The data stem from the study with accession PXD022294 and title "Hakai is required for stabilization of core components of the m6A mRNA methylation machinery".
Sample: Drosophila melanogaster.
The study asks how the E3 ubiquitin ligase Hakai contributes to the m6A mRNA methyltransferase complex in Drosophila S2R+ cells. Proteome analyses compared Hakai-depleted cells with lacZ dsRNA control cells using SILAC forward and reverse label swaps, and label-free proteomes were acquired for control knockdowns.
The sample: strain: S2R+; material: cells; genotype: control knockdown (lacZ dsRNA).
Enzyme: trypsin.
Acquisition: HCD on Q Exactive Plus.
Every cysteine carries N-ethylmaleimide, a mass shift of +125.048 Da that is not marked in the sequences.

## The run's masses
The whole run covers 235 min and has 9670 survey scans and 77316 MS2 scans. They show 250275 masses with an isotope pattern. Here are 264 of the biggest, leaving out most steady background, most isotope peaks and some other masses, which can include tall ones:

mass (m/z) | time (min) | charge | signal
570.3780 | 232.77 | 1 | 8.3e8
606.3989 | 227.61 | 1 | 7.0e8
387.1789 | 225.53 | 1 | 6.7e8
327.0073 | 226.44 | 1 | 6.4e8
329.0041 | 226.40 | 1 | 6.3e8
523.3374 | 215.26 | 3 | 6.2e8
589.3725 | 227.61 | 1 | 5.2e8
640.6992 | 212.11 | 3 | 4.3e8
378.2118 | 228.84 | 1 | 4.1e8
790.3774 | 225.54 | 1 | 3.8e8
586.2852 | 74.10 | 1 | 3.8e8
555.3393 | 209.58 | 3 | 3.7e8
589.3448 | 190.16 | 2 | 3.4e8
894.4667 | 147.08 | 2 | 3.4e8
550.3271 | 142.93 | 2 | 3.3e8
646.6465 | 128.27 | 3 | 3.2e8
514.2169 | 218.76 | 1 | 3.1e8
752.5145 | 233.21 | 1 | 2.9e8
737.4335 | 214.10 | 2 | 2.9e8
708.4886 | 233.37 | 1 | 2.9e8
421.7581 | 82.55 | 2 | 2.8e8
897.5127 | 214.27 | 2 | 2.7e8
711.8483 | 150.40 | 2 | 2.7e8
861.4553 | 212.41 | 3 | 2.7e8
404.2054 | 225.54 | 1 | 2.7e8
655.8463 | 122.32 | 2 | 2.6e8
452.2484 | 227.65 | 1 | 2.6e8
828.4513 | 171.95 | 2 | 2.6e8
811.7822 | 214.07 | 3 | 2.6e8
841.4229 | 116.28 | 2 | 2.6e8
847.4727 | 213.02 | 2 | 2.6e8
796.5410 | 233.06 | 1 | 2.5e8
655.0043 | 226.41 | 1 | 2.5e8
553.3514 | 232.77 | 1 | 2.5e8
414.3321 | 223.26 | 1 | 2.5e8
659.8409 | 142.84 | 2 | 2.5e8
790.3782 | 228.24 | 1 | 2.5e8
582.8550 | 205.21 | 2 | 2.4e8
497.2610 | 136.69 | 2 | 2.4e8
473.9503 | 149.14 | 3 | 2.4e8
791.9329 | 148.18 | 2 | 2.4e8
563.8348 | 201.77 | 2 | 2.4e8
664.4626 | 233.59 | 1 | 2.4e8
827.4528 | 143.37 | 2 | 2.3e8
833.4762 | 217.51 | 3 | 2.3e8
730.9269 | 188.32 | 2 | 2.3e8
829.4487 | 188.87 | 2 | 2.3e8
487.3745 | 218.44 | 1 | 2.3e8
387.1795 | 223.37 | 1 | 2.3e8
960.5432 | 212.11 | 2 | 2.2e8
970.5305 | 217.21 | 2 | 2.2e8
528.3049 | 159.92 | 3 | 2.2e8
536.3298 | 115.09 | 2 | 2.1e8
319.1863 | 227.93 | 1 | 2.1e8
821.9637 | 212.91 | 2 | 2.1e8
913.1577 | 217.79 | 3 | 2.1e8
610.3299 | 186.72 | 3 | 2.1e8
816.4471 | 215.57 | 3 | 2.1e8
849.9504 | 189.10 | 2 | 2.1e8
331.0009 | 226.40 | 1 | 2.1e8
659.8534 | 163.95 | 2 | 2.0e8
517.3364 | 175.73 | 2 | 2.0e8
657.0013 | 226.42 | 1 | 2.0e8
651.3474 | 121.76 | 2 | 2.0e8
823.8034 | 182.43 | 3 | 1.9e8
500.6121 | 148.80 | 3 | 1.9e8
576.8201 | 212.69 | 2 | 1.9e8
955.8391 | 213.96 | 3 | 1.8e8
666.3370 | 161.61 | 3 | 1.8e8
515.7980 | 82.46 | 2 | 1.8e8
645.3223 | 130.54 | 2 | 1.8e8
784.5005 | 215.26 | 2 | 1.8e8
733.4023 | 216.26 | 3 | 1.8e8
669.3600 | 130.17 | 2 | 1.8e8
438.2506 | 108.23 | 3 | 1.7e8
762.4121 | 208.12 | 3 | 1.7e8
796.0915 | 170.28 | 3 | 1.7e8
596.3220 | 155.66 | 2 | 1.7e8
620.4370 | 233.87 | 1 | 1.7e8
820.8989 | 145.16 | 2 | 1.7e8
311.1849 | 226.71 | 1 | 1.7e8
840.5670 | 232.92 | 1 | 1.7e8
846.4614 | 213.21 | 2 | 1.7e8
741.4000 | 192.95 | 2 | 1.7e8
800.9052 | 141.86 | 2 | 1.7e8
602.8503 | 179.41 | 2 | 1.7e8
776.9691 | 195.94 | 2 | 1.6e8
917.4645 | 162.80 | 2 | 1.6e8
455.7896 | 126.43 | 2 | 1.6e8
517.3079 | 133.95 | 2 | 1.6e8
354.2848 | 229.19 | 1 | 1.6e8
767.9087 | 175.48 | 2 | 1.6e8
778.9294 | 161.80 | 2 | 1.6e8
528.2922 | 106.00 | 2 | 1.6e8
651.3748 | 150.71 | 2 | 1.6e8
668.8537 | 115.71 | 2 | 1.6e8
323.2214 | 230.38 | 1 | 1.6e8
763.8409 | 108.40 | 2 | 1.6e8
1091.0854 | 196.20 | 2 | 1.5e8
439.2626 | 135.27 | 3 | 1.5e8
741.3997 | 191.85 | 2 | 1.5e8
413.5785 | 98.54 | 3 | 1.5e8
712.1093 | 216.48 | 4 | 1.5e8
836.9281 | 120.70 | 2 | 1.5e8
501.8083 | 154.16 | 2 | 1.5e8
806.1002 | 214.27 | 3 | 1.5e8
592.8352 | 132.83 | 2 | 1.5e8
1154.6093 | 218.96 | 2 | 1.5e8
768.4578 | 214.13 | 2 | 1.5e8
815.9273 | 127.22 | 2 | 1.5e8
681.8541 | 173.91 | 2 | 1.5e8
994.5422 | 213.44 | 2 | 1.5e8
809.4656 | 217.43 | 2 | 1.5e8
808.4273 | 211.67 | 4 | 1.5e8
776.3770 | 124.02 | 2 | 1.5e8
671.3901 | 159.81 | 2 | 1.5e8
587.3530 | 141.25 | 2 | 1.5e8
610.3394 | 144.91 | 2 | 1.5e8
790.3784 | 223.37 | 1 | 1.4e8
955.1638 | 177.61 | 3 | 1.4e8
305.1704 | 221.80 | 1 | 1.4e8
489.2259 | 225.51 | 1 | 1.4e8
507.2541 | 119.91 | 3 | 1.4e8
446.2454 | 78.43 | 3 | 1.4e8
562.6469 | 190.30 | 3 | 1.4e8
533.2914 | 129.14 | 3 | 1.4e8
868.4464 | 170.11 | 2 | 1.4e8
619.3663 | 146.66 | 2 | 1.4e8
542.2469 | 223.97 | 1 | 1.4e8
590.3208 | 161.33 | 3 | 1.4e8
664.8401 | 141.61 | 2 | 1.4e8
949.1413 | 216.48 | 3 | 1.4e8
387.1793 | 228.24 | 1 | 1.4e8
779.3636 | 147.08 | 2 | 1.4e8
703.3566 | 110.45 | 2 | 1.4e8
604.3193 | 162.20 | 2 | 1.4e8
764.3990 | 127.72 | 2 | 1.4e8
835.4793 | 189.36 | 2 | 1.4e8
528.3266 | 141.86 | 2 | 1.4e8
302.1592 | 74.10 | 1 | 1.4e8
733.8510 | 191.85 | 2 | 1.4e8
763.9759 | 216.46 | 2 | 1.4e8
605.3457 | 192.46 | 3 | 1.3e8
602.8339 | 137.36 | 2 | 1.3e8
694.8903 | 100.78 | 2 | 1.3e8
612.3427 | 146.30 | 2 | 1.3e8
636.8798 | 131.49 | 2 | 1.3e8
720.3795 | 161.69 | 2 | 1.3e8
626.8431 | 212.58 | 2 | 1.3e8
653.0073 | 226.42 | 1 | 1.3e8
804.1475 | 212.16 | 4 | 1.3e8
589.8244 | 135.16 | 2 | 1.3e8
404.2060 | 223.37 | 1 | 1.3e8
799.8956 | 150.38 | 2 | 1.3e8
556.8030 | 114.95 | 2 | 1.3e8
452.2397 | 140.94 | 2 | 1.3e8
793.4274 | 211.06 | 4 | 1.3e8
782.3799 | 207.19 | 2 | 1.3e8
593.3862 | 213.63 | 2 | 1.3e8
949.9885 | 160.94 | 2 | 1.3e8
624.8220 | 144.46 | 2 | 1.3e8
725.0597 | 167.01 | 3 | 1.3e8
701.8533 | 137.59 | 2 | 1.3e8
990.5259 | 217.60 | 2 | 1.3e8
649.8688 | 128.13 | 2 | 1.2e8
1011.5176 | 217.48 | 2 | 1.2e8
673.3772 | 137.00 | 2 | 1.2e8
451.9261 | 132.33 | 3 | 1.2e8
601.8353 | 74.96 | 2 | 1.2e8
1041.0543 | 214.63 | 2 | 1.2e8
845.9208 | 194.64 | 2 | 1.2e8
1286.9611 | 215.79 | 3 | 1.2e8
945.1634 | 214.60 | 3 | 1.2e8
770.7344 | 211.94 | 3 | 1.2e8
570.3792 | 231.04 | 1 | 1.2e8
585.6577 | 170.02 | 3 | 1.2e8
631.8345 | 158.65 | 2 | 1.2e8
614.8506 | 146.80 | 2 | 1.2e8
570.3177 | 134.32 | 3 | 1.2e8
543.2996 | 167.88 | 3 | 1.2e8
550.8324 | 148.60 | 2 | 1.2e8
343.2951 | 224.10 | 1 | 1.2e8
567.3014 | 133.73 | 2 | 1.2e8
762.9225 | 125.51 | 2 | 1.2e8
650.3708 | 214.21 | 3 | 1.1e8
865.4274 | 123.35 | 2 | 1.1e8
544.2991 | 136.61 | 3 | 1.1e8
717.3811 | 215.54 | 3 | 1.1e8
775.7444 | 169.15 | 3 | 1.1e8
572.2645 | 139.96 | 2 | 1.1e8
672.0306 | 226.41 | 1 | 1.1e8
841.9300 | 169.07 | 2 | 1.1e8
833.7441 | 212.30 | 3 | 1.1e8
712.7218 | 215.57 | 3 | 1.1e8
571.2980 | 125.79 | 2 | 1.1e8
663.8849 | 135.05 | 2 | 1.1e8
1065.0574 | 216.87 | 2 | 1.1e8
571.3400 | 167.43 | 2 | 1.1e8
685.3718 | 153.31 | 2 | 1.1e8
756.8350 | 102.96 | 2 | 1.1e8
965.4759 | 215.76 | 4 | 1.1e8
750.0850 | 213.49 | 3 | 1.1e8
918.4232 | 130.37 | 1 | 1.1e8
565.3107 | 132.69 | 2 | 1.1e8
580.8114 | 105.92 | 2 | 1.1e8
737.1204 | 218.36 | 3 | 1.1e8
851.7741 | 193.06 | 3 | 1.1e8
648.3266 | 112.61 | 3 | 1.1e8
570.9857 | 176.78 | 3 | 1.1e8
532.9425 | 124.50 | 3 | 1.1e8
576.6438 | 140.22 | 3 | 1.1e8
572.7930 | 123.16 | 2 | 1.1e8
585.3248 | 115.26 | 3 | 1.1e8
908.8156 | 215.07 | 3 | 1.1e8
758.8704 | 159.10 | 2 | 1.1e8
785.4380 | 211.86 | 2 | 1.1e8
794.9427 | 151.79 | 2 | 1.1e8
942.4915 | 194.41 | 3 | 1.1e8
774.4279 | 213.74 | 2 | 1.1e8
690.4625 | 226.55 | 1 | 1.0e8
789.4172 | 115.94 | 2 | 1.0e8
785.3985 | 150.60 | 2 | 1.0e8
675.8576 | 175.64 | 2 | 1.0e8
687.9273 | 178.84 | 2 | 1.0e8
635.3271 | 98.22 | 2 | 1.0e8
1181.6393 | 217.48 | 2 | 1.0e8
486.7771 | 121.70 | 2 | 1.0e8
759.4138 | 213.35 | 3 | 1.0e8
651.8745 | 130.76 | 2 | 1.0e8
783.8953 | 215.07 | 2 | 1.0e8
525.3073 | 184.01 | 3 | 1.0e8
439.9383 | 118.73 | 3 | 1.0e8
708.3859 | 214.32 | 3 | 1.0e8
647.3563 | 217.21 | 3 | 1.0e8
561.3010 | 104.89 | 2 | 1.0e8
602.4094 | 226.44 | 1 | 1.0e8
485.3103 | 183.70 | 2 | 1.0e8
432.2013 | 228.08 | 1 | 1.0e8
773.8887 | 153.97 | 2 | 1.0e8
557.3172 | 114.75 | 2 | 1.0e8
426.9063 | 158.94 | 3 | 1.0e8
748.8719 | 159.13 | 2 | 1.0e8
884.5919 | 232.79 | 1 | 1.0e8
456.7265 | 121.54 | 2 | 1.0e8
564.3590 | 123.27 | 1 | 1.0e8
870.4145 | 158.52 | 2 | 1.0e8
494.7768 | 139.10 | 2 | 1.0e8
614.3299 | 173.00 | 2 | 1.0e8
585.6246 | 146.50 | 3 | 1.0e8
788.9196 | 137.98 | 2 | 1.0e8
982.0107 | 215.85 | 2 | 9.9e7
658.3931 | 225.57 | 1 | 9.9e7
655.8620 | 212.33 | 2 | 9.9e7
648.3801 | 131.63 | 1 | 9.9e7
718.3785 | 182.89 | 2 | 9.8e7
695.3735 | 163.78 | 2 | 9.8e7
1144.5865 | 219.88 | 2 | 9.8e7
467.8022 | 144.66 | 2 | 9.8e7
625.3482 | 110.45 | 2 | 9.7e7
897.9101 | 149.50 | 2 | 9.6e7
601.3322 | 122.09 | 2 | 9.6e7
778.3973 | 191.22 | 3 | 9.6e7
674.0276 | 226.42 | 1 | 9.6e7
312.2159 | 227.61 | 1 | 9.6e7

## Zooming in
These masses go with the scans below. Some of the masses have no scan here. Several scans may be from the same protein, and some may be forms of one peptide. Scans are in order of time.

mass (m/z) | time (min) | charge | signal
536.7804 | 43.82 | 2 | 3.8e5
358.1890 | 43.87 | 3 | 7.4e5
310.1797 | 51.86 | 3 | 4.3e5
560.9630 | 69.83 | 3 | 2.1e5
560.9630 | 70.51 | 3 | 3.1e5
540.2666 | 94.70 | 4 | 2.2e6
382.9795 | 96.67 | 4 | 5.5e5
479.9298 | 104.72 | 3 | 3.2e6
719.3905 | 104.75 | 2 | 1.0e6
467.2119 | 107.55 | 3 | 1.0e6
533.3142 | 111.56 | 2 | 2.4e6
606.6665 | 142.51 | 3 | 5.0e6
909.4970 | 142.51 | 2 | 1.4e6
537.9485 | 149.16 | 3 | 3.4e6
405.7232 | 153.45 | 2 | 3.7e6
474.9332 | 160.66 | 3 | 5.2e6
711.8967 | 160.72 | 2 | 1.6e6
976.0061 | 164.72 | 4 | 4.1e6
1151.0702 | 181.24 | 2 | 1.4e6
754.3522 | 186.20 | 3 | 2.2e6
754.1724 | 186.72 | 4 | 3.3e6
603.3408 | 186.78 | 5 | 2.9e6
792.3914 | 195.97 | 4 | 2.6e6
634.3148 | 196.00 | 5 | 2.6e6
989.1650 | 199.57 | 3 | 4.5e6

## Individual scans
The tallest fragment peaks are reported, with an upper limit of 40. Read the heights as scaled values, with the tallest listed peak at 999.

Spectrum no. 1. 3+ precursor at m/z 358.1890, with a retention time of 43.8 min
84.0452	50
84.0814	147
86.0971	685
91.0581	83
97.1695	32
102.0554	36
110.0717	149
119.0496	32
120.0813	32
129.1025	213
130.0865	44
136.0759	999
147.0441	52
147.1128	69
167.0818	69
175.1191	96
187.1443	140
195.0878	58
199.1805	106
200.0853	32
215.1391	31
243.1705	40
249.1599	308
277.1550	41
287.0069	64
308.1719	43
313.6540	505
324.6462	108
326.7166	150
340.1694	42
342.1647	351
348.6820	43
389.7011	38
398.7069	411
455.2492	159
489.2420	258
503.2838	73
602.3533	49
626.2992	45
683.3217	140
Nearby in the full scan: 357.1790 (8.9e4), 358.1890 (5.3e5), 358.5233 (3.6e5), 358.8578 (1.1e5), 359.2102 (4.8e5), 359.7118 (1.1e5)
Possible identities:
#1 YLLGHGQER	0.99
From: Phosphatidylinositol glycan anchor biosynthesis class T (PIG-T, Q9W3G0)
Peak annotations: [(175.1191, "y_1"), (489.2420, "y_4"), (626.2992, "y_5"), (313.6540, "y_5++"), (683.3217, "y_6"), (342.1647, "y_6++"), (398.7069, "y_7++"), (455.2492, "y_8++"), (277.1550, "b_2"), (389.7011, "y_7-H2O++"), (249.1599, "a_2"), (195.0878, "int GH"), (308.1719, "int LGH"), (84.0452, "immonium E-H2O"), (86.0971, "immonium L/I"), (102.0554, "immonium E"), (110.0717, "immonium H"), (136.0759, "immonium Y")]

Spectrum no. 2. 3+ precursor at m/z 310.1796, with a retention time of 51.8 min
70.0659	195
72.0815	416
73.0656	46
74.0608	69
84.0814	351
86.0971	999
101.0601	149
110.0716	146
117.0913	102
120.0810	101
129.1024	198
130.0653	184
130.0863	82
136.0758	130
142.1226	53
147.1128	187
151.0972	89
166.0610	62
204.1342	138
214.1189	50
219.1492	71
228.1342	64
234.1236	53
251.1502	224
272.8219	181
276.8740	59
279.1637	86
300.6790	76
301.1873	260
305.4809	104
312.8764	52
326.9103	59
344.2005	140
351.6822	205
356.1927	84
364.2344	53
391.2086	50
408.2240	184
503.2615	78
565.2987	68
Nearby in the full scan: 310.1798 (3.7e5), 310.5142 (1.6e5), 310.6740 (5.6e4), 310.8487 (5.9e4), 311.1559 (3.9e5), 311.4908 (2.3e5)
Possible identities:
#1 LLHYTPGK	0.99
From: Phosphatidylinositol glycan anchor biosynthesis class T (PIG-T, Q9W3G0)
Peak annotations: [(147.1128, "y_1"), (74.0608, "y_1++"), (204.1342, "y_2"), (301.1873, "y_3"), (151.0972, "y_3++"), (565.2987, "y_5"), (351.6822, "y_6++"), (408.2240, "y_7++"), (364.2344, "b_3"), (129.1024, "y_1-H2O"), (130.0863, "y_1-NH3"), (251.1502, "int LH"), (70.0659, "immonium P"), (84.0814, "immonium K-NH3"), (86.0971, "immonium L/I"), (110.0716, "immonium H"), (136.0758, "immonium Y")]

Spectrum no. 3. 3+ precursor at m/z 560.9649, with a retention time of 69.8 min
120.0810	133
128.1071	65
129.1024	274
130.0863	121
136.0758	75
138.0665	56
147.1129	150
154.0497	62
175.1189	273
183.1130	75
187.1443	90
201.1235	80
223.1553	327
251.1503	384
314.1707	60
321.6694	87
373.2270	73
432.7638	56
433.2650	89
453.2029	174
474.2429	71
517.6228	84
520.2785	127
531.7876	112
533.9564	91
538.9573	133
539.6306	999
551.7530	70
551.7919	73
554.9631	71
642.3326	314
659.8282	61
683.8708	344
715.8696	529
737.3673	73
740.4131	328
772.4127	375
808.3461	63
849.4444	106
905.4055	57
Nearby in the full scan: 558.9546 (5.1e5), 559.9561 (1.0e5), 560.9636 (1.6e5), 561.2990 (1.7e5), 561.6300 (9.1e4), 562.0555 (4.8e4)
Possible identities:
#1 HLIRPQFM(+15.99)PANGQR	0.90
From: Phosphatidylinositol glycan anchor biosynthesis class T (PIG-T, Q9W3G0)
Peak annotations: [(175.1189, "y_1"), (474.2429, "y_4"), (642.3326, "y_6"), (321.6694, "y_6++"), (715.8696, "y_12++"), (772.4127, "y_13++"), (251.1503, "b_2"), (373.2270, "b_6++"), (520.2785, "b_8++"), (683.8708, "y_12-CH4SO++"), (740.4131, "y_13-CH4SO++"), (223.1553, "a_2"), (539.6306, "prec-CH4SO+++"), (554.9631, "prec-H2O+++"), (120.0810, "immonium F")]

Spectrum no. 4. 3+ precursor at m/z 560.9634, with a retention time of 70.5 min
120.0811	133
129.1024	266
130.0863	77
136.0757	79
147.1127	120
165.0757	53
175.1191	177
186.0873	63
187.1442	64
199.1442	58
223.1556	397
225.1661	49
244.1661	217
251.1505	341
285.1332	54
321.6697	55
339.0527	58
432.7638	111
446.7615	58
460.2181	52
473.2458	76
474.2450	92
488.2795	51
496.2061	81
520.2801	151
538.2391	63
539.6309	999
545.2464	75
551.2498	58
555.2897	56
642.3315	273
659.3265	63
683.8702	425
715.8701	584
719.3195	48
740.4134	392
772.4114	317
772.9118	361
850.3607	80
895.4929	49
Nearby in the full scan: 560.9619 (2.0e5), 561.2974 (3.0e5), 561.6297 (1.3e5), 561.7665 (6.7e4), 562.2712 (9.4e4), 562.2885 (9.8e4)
The same precursor as scan 3. The peaks in common include that scan's b_2, b_8++, y_1, y_4, y_6, y_6++, y_12++ and y_13++.
Possible identities:
#1 HLIRPQFM(+15.99)PANGQR	0.99
From: Phosphatidylinositol glycan anchor biosynthesis class T (PIG-T, Q9W3G0)
Peak annotations: [(175.1191, "y_1"), (474.2450, "y_4"), (642.3315, "y_6"), (321.6697, "y_6++"), (659.3265, "y_11++"), (715.8701, "y_12++"), (772.4114, "y_13++"), (251.1505, "b_2"), (446.7615, "b_7++"), (520.2801, "b_8++"), (683.8702, "y_12-CH4SO++"), (740.4134, "y_13-CH4SO++"), (223.1556, "a_2"), (539.6309, "prec-CH4SO+++"), (555.2897, "prec-NH3+++"), (120.0811, "immonium F"), (772.9118, "y_13++ M+1")]

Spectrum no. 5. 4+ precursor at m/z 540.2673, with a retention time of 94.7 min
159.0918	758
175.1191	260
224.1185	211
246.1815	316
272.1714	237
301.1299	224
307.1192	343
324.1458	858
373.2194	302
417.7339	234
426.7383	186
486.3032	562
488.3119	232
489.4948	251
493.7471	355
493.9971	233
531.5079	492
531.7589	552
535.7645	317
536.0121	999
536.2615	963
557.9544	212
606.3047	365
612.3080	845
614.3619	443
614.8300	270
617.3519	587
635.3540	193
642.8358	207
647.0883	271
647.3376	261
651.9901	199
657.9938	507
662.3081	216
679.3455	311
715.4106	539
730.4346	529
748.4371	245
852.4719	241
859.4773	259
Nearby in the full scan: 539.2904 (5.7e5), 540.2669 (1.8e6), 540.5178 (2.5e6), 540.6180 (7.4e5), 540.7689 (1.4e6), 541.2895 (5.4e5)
Possible identities:
#1 WHYGEKDNLYHTQLTPR	0.99
From: Phosphatidylinositol glycan anchor biosynthesis class T (PIG-T, Q9W3G0)
Peak annotations: [(175.1191, "y_1"), (272.1714, "y_2"), (373.2194, "y_3"), (486.3032, "y_4"), (614.3619, "y_5"), (715.4106, "y_6"), (852.4719, "y_7"), (426.7383, "y_7++"), (679.3455, "y_11++"), (557.9544, "y_14+++"), (612.3080, "y_15+++"), (657.9938, "y_16+++"), (493.7471, "y_16++++"), (324.1458, "b_2"), (417.7339, "y_7-H2O++"), (535.7645, "prec-H2O++++"), (536.0121, "prec-NH3++++"), (301.1299, "int HY"), (159.0918, "immonium W"), (493.9971, "y_16++++ M+1"), (536.2615, "prec-NH3++++ M+1")]
Likely also present: M(+15.99)LKENQEIELEVK (3+, m/z 540.28): y_2 246.1815, y_4 488.3119, y_5 617.3519, y_6 730.4346, y_7 859.4773

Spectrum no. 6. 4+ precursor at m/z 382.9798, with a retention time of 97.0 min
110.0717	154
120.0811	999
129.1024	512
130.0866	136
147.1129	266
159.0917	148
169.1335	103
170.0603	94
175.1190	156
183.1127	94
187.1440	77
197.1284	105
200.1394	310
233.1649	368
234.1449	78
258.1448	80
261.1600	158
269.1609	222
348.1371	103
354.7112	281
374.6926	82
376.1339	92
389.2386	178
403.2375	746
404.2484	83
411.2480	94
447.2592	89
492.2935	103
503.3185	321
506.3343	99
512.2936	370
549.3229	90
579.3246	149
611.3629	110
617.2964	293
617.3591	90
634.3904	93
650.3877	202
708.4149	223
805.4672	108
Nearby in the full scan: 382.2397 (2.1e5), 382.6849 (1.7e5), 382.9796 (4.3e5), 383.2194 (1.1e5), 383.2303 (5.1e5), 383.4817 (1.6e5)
Possible identities:
#1 NLAKPSLPPVTVHR	0.90
From: Phosphatidylinositol glycan anchor biosynthesis class T (PIG-T, Q9W3G0)
Peak annotations: [(175.1190, "y_1"), (411.2480, "y_3"), (512.2936, "y_4"), (708.4149, "y_6"), (354.7112, "y_6++"), (805.4672, "y_7"), (403.2375, "y_7++"), (269.1609, "y_7+++"), (200.1394, "a_2"), (110.0717, "immonium H")]

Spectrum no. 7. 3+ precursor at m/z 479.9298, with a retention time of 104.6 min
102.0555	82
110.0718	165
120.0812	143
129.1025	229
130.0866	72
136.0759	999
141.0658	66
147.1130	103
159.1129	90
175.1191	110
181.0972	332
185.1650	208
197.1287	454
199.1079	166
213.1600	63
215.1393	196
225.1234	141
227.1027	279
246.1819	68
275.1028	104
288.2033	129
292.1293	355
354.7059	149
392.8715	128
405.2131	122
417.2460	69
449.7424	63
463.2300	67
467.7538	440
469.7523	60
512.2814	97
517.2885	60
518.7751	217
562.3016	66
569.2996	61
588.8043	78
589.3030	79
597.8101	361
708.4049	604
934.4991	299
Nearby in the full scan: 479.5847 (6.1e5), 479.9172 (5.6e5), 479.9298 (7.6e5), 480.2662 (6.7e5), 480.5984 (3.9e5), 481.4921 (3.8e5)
Possible identities:
#1 YQLVPEPVHEVK	0.99
From: Phosphatidylinositol glycan anchor biosynthesis class T (PIG-T, Q9W3G0)
Peak annotations: [(147.1130, "y_1"), (246.1819, "y_2"), (512.2814, "y_4"), (708.4049, "y_6"), (354.7059, "y_6++"), (934.4991, "y_8"), (467.7538, "y_8++"), (517.2885, "y_9++"), (292.1293, "b_2"), (405.2131, "b_3"), (129.1025, "y_1-H2O"), (130.0866, "y_1-NH3"), (275.1028, "b_2-NH3"), (185.1650, "int LV-CO"), (197.1287, "int VP"), (199.1079, "int PE-CO"), (213.1600, "int LV"), (227.1027, "int PE"), (463.2300, "int EPVH"), (562.3016, "int PVHEV"), (102.0555, "immonium E"), (110.0718, "immonium H"), (136.0759, "immonium Y")]

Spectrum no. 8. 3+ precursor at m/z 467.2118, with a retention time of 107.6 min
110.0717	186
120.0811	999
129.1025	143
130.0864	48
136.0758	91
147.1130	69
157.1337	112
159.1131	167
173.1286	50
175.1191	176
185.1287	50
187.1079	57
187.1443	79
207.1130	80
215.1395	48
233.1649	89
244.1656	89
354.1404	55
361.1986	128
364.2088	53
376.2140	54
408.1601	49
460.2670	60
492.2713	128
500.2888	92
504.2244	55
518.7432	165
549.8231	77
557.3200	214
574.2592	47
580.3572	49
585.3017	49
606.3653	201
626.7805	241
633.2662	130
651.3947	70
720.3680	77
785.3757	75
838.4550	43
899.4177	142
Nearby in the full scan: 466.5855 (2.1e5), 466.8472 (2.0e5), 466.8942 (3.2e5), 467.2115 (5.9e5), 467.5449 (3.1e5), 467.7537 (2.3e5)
Possible identities:
#1 FSEHNCPVWR	0.99
From: Nucleoporin seh1 (Nup44A, Q7K2X8)
Peak annotations: [(175.1191, "y_1"), (361.1986, "y_2"), (460.2670, "y_3"), (557.3200, "y_4"), (785.3757, "y_5"), (899.4177, "y_6"), (518.7432, "y_7++"), (626.7805, "y_9++"), (574.2592, "y_8-H2O++"), (207.1130, "a_2"), (354.1404, "int SEH"), (110.0717, "immonium H"), (120.0811, "immonium F")]

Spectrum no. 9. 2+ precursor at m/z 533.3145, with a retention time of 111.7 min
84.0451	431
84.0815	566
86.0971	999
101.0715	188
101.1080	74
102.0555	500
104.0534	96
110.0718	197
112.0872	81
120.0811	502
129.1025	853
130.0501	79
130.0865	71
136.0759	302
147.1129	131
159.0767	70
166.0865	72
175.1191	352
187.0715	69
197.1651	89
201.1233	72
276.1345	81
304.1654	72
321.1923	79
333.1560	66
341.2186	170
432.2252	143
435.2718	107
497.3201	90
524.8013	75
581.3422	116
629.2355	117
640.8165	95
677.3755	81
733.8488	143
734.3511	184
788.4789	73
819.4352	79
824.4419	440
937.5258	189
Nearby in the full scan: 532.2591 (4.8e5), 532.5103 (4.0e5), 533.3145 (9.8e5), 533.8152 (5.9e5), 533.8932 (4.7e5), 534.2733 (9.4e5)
Possible identities:
#1 KIFNQLFR	0.99
From: Phosphatidylinositol glycan anchor biosynthesis class T (PIG-T, Q9W3G0)
Peak annotations: [(175.1191, "y_1"), (435.2718, "y_3"), (677.3755, "y_5"), (824.4419, "y_6"), (937.5258, "y_7"), (101.1080, "a_1"), (524.8013, "prec-NH3++"), (84.0451, "immonium Q-NH3"), (84.0815, "immonium K-NH3"), (86.0971, "immonium L/I"), (101.0715, "immonium Q"), (112.0872, "immonium R-NH3"), (120.0811, "immonium F")]
Likely also present: VGFQVEGEDDDFYKRPPK (4+, m/z 532.26): y_1 147.1129, b_3 304.1654, y_3 341.2186, b_4 432.2252, y_4 497.3201, y_6 788.4789

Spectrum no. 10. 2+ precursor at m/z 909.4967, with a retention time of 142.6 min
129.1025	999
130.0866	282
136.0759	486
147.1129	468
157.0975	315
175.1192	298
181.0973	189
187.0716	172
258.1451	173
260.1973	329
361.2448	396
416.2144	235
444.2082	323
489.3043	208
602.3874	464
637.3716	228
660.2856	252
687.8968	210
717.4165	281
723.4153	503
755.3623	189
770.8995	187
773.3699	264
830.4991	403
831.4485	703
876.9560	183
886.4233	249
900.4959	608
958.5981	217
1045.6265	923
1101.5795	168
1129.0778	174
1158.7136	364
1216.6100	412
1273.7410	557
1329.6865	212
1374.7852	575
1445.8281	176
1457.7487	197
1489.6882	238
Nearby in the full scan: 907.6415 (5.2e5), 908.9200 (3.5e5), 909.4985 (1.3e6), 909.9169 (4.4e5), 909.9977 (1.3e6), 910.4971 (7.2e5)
Possible identities:
#1 GVTDATDISKLDIQTIK	0.99
From: Nucleoporin seh1 (Nup44A, Q7K2X8)
Peak annotations: [(147.1129, "y_1"), (260.1973, "y_2"), (361.2448, "y_3"), (489.3043, "y_4"), (602.3874, "y_5"), (717.4165, "y_6"), (830.4991, "y_7"), (958.5981, "y_8"), (1045.6265, "y_9"), (1158.7136, "y_10"), (1273.7410, "y_11"), (637.3716, "y_11++"), (1374.7852, "y_12"), (687.8968, "y_12++"), (1445.8281, "y_13"), (723.4153, "y_13++"), (831.4485, "y_15++"), (157.0975, "b_2"), (258.1451, "b_3"), (444.2082, "b_5"), (660.2856, "b_7"), (773.3699, "b_8"), (1101.5795, "b_11"), (1216.6100, "b_12"), (1329.6865, "b_13"), (1457.7487, "b_14"), (130.0866, "y_1-NH3"), (755.3623, "b_8-H2O"), (770.8995, "b_15-H2O++"), (129.1025, "a_2"), (416.2144, "a_5"), (900.4959, "prec-H2O++"), (187.0716, "int DA")]

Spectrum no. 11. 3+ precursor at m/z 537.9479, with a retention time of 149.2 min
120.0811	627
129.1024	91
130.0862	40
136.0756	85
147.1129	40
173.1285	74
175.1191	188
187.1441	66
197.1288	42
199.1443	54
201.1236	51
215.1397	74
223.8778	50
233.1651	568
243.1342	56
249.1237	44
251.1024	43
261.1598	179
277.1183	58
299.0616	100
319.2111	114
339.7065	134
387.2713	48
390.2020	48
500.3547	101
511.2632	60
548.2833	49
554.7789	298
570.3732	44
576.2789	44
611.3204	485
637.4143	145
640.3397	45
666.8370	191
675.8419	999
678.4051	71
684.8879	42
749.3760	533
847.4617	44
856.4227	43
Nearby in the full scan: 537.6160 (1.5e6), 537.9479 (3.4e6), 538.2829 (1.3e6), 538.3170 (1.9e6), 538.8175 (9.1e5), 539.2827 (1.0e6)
Possible identities:
#1 LFELSNNDFSLRR picked at isotope +1	0.99
From: Phosphatidylinositol glycan anchor biosynthesis class T (PIG-T, Q9W3G0)
Peak annotations: [(175.1191, "y_1"), (678.4051, "y_5"), (339.7065, "y_5++"), (511.2632, "y_8++"), (554.7789, "y_9++"), (611.3204, "y_10++"), (675.8419, "y_11++"), (749.3760, "y_12++"), (261.1598, "b_2"), (390.2020, "b_3"), (666.8370, "y_11-H2O++"), (233.1651, "a_2"), (173.1285, "int LS-CO"), (201.1236, "int LS"), (215.1397, "int EL-CO"), (243.1342, "int EL"), (249.1237, "int FE-CO"), (277.1183, "int FE"), (120.0811, "immonium F")]

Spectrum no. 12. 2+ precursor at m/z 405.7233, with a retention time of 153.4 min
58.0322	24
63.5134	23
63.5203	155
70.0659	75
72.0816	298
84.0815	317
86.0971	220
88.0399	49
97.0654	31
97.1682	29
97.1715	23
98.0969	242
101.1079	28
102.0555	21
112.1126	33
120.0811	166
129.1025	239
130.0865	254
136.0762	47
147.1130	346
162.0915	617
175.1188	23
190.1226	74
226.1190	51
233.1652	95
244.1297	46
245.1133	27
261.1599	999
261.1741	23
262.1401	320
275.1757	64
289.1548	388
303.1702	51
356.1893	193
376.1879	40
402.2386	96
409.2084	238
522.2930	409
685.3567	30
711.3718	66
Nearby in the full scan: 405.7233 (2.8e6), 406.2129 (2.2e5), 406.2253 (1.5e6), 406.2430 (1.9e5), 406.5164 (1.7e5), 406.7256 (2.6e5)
Possible identities: no confident match

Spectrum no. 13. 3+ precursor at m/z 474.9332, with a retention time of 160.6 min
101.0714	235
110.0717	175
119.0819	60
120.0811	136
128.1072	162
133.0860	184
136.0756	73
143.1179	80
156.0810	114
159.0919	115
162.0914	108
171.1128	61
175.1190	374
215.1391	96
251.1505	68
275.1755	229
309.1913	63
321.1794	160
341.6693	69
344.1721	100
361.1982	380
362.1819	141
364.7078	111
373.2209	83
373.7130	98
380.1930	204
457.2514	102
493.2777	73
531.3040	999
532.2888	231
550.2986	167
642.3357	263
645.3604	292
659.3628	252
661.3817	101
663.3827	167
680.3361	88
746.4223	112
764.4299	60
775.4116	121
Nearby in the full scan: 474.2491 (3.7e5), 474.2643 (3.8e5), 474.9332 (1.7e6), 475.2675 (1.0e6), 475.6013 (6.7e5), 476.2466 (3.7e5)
Possible identities:
#1 ELHIGLTQGLWR	0.99
From: Phosphatidylinositol glycan anchor biosynthesis class T (PIG-T, Q9W3G0)
Peak annotations: [(175.1190, "y_1"), (361.1982, "y_2"), (531.3040, "y_4"), (659.3628, "y_5"), (380.1930, "b_3"), (493.2777, "b_4"), (550.2986, "b_5"), (663.3827, "b_6"), (764.4299, "b_7"), (344.1721, "y_2-NH3"), (457.2514, "y_3-NH3"), (642.3357, "y_5-NH3"), (362.1819, "b_3-H2O"), (532.2888, "b_5-H2O"), (746.4223, "b_7-H2O"), (373.7130, "b_7-H2O++"), (215.1391, "a_2"), (143.1179, "int IG-CO"), (171.1128, "int IG"), (251.1505, "int LH"), (101.0714, "immonium Q"), (110.0717, "immonium H"), (159.0919, "immonium W")]

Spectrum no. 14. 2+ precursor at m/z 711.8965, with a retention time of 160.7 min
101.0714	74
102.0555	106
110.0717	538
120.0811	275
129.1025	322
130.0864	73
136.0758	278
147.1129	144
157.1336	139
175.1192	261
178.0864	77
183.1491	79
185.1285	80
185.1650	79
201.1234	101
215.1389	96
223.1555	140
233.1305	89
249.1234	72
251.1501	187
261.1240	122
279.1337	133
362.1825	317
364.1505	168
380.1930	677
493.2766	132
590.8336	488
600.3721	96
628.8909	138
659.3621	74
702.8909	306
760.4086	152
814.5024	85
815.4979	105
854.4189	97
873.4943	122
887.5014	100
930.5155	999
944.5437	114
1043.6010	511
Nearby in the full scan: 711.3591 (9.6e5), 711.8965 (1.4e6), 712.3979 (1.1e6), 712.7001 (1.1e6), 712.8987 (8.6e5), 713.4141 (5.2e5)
The same neutral mass as scan 13, in a different charge state and at about the same time. Shared peaks include that scan's b_3, b_4, y_1 and y_5.
Possible identities:
#1 ELHIGLTQGLWR	0.99
From: Phosphatidylinositol glycan anchor biosynthesis class T (PIG-T, Q9W3G0)
Peak annotations: [(175.1192, "y_1"), (659.3621, "y_5"), (760.4086, "y_6"), (873.4943, "y_7"), (930.5155, "y_8"), (1043.6010, "y_9"), (590.8336, "y_10++"), (380.1930, "b_3"), (493.2766, "b_4"), (362.1825, "b_3-H2O"), (102.0555, "a_1"), (215.1389, "a_2"), (702.8909, "prec-H2O++"), (223.1555, "int LH-CO"), (251.1501, "int LH"), (101.0714, "immonium Q"), (110.0717, "immonium H")]

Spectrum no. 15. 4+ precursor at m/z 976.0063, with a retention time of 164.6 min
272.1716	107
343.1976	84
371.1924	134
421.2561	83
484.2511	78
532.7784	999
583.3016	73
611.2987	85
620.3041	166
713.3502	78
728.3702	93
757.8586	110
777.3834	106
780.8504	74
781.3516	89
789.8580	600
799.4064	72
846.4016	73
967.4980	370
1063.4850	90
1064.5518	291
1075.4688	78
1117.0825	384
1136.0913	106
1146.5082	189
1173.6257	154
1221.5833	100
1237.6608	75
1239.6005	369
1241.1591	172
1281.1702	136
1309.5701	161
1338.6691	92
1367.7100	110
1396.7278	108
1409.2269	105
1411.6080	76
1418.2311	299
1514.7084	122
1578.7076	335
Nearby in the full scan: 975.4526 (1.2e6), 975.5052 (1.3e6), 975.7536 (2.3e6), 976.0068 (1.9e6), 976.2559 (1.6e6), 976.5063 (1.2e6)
Possible identities: no confident match

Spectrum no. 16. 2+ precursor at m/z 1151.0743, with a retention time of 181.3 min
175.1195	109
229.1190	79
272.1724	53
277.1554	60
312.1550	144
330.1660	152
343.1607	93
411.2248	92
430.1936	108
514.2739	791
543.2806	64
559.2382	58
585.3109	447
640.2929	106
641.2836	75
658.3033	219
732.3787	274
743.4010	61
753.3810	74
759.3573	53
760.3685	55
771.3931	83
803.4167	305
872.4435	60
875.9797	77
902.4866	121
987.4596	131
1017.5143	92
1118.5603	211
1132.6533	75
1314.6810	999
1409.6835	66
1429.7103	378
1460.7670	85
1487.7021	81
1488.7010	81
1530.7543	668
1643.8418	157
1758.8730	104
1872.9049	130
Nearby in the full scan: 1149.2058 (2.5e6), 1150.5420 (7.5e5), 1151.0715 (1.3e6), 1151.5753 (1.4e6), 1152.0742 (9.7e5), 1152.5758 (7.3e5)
Possible identities:
#1 IDTVNDITDPVTDVAFAPNAGR	0.99
From: Nucleoporin seh1 (Nup44A, Q7K2X8)
Peak annotations: [(175.1195, "y_1"), (514.2739, "y_5"), (585.3109, "y_6"), (732.3787, "y_7"), (803.4167, "y_8"), (902.4866, "y_9"), (1017.5143, "y_10"), (1118.5603, "y_11"), (1314.6810, "y_13"), (1429.7103, "y_14"), (1530.7543, "y_15"), (1643.8418, "y_16"), (1758.8730, "y_17"), (1872.9049, "y_18"), (229.1190, "b_2"), (330.1660, "b_3"), (543.2806, "b_5"), (658.3033, "b_6"), (771.3931, "b_7"), (872.4435, "b_8"), (987.4596, "b_9"), (312.1550, "b_3-H2O"), (411.2248, "b_4-H2O"), (640.2929, "b_6-H2O"), (641.2836, "b_6-NH3"), (753.3810, "b_7-H2O"), (343.1607, "int NDI"), (430.1936, "int DTVN")]

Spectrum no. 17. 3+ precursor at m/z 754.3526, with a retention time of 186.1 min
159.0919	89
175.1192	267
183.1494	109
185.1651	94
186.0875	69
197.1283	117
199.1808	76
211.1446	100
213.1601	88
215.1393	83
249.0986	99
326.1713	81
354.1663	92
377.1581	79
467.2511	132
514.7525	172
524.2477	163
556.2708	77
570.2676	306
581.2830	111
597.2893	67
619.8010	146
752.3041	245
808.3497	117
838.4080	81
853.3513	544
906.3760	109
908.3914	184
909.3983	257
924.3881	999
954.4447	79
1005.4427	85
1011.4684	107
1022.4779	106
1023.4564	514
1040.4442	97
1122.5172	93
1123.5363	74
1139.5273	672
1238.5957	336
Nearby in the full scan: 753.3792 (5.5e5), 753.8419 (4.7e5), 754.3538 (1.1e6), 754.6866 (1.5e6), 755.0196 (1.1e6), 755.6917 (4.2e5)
Possible identities:
#1 VSWAHPEFGQVVATCSFDR	0.99
From: Nucleoporin seh1 (Nup44A, Q7K2X8)
Peak annotations: [(175.1192, "y_1"), (524.2477, "y_4"), (752.3041, "y_5"), (853.3513, "y_6"), (924.3881, "y_7"), (1023.4564, "y_8"), (1122.5172, "y_9"), (581.2830, "b_5"), (954.4447, "b_8"), (1011.4684, "b_9"), (1139.5273, "b_10"), (570.2676, "b_10++"), (1238.5957, "b_11"), (619.8010, "b_11++"), (906.3760, "y_7-H2O"), (1005.4427, "y_8-H2O"), (186.0875, "int GQ"), (159.0919, "immonium W")]

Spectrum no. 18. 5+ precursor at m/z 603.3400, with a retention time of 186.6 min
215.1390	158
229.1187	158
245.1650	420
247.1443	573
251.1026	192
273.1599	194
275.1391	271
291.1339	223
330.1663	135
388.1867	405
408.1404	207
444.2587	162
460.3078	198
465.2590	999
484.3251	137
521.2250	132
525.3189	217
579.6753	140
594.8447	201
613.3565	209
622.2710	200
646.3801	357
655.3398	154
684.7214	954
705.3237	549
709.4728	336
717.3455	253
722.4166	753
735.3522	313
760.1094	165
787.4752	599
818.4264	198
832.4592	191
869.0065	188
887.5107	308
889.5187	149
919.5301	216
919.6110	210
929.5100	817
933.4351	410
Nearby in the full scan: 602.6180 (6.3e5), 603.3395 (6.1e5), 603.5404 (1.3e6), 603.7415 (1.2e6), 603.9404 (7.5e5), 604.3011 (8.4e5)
Possible identities:
#1 TLDYELIIDVTYPEKDGKPLPKPVIR	0.99
From: RT02653p (Pvr-RA, C4IXZ5)
Peak annotations: [(484.3251, "y_4"), (709.4728, "y_6"), (919.6110, "y_8"), (460.3078, "y_8++"), (787.4752, "y_14++"), (525.3189, "y_14+++"), (869.0065, "y_15++"), (579.6753, "y_15+++"), (919.5301, "y_16++"), (613.3565, "y_16+++"), (646.3801, "y_17+++"), (684.7214, "y_18+++"), (722.4166, "y_19+++"), (760.1094, "y_20+++"), (215.1390, "b_2"), (330.1663, "b_3"), (622.2710, "b_5"), (735.3522, "b_6"), (717.3455, "b_6-H2O"), (229.1187, "int LD"), (408.1404, "int DYE"), (521.2250, "int LDYE"), (655.3398, "int PEKDGK")]

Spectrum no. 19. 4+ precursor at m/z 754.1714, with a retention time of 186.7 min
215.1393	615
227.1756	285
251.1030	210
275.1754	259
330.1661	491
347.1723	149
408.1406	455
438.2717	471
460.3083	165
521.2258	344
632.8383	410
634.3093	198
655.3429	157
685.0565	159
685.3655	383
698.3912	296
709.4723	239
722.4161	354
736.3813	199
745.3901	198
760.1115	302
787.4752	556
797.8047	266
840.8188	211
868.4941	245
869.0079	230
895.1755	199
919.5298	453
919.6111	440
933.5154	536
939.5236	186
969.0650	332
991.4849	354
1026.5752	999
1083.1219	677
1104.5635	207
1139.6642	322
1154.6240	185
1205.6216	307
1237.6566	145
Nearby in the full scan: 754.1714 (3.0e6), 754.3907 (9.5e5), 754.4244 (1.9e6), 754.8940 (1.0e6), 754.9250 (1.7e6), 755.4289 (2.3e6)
Possible identities:
#1 TLDYELIIDVTYPEKDGKPLPKPVIR picked at isotope +1	0.99
From: RT02653p (Pvr-RA, C4IXZ5)
Peak annotations: [(709.4723, "y_6"), (919.6111, "y_8"), (460.3083, "y_8++"), (787.4752, "y_14++"), (869.0079, "y_15++"), (919.5298, "y_16++"), (969.0650, "y_17++"), (1026.5752, "y_18++"), (1083.1219, "y_19++"), (722.4161, "y_19+++"), (1139.6642, "y_20++"), (760.1115, "y_20+++"), (797.8047, "y_21+++"), (840.8188, "y_22+++"), (895.1755, "y_23+++"), (933.5154, "y_24+++"), (215.1393, "b_2"), (330.1661, "b_3"), (227.1756, "int LI"), (408.1406, "int DYE"), (521.2258, "int LDYE"), (655.3429, "int PEKDGK")]

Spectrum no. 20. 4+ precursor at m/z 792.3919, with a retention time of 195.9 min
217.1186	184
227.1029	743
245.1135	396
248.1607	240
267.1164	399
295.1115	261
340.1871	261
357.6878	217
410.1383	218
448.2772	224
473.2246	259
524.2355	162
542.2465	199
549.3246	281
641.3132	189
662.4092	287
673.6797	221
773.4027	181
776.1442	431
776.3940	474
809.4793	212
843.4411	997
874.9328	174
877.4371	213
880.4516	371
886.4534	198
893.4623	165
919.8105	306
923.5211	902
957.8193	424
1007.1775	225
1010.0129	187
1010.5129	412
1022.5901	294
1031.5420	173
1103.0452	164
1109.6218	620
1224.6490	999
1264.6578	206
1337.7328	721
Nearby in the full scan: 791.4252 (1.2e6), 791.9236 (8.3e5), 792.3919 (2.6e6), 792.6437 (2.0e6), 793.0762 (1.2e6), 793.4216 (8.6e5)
Possible identities:
#1 M(+15.99)FDVEPIIADHKDVIHDVVFDYYGRR picked at isotope +1	0.90
From: Nucleoporin seh1 (Nup44A, Q7K2X8)
Peak annotations: [(357.6878, "y_5++"), (877.4371, "y_14++"), (1010.0129, "y_16++"), (673.6797, "y_16+++"), (1103.0452, "y_18++"), (1264.6578, "y_21++"), (843.4411, "y_21+++"), (886.4534, "y_22+++"), (957.8193, "y_24+++"), (295.1115, "b_2"), (410.1383, "b_3"), (267.1164, "a_2"), (776.1442, "prec-CH4SO++++"), (340.1871, "int EPI"), (776.3940, "prec-CH4SO++++ M+1"), (1010.5129, "y_16++ M+1")]

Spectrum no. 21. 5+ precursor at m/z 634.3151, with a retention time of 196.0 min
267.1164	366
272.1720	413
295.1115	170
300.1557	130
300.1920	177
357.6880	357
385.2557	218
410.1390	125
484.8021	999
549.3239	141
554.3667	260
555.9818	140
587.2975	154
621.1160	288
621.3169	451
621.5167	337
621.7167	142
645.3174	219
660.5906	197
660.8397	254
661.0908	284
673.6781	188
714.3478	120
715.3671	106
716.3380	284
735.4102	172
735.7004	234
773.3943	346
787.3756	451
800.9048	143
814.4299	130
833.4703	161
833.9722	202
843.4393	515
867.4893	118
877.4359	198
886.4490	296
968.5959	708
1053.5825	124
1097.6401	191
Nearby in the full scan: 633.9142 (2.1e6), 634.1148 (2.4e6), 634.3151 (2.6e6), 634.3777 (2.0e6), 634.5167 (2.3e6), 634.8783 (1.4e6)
Possible identities:
#1 M(+15.99)FDVEPIIADHKDVIHDVVFDYYGRR picked at isotope +2	0.90
From: Nucleoporin seh1 (Nup44A, Q7K2X8)
Peak annotations: [(357.6880, "y_5++"), (645.3174, "y_10++"), (877.4359, "y_14++"), (673.6781, "y_16+++"), (735.7004, "y_18+++"), (773.3943, "y_19+++"), (843.4393, "y_21+++"), (886.4490, "y_22+++"), (295.1115, "b_2"), (410.1390, "b_3"), (267.1164, "a_2"), (621.1160, "prec-CH4SO^5"), (300.1557, "int IAD"), (621.3169, "prec-CH4SO^5 M+1"), (621.5167, "prec-CH4SO^5 M+2"), (621.7167, "prec-CH4SO^5 M+3")]

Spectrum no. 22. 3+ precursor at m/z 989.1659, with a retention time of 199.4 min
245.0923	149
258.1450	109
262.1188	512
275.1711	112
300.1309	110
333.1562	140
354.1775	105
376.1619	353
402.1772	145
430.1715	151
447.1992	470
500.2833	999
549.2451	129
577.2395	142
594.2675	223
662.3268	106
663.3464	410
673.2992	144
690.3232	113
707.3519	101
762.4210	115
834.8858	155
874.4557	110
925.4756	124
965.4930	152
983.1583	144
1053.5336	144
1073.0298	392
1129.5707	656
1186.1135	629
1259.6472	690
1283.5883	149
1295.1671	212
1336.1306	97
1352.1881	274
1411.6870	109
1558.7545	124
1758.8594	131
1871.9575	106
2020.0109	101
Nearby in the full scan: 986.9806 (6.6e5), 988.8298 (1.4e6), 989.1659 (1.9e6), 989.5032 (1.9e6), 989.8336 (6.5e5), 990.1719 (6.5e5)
Possible identities: not identified

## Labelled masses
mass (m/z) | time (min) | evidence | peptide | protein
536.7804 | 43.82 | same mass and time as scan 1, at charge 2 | YLLGHGQER | PIG-T
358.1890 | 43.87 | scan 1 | YLLGHGQER | PIG-T
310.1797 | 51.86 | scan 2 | LLHYTPGK | PIG-T
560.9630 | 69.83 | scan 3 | HLIRPQFM(+15.99)PANGQR | PIG-T
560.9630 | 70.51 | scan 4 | HLIRPQFM(+15.99)PANGQR | PIG-T
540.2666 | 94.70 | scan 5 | WHYGEKDNLYHTQLTPR | PIG-T
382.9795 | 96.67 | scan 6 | NLAKPSLPPVTVHR | PIG-T
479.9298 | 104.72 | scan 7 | YQLVPEPVHEVK | PIG-T
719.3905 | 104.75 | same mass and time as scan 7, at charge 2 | YQLVPEPVHEVK | PIG-T
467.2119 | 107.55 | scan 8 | FSEHNCPVWR | Nup44A
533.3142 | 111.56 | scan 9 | KIFNQLFR | PIG-T
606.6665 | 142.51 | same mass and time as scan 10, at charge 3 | GVTDATDISKLDIQTIK | Nup44A
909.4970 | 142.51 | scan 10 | GVTDATDISKLDIQTIK | Nup44A
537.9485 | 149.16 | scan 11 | LFELSNNDFSLRR picked at isotope +1 | PIG-T
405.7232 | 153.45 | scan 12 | not assigned | -
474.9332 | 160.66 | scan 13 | ELHIGLTQGLWR | PIG-T
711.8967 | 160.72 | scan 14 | ELHIGLTQGLWR | PIG-T
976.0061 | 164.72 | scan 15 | not assigned | -
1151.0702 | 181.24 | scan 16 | IDTVNDITDPVTDVAFAPNAGR | Nup44A
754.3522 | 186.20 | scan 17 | VSWAHPEFGQVVATCSFDR | Nup44A
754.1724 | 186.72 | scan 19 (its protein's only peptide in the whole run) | TLDYELIIDVTYPEKDGKPLPKPVIR picked at isotope +1 | Pvr-RA (rests on one peptide)
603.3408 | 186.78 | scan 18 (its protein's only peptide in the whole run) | TLDYELIIDVTYPEKDGKPLPKPVIR | Pvr-RA (rests on one peptide)
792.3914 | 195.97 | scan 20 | M(+15.99)FDVEPIIADHKDVIHDVVFDYYGRR picked at isotope +1 | Nup44A
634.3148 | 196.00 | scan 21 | M(+15.99)FDVEPIIADHKDVIHDVVFDYYGRR picked at isotope +2 | Nup44A
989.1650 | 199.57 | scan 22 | not assigned | -

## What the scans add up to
- Scans 1, 2, 3, 4, 5, 6, 7, 9, 11, 13 and 14: 9 peptides of Phosphatidylinositol glycan anchor biosynthesis class T (PIG-T, Q9W3G0). These scans cover residues 51-67, 80-91, 154-167, 248-260, 289-300, 342-364, 419-426 and 570-577 of its 633 residues.
- Scans 8, 10, 16, 17, 20 and 21: 5 peptides of Nucleoporin seh1 (Nup44A, Q7K2X8). These scans cover residues 1-26, 63-81, 211-232 and 251-277 of its 354 residues.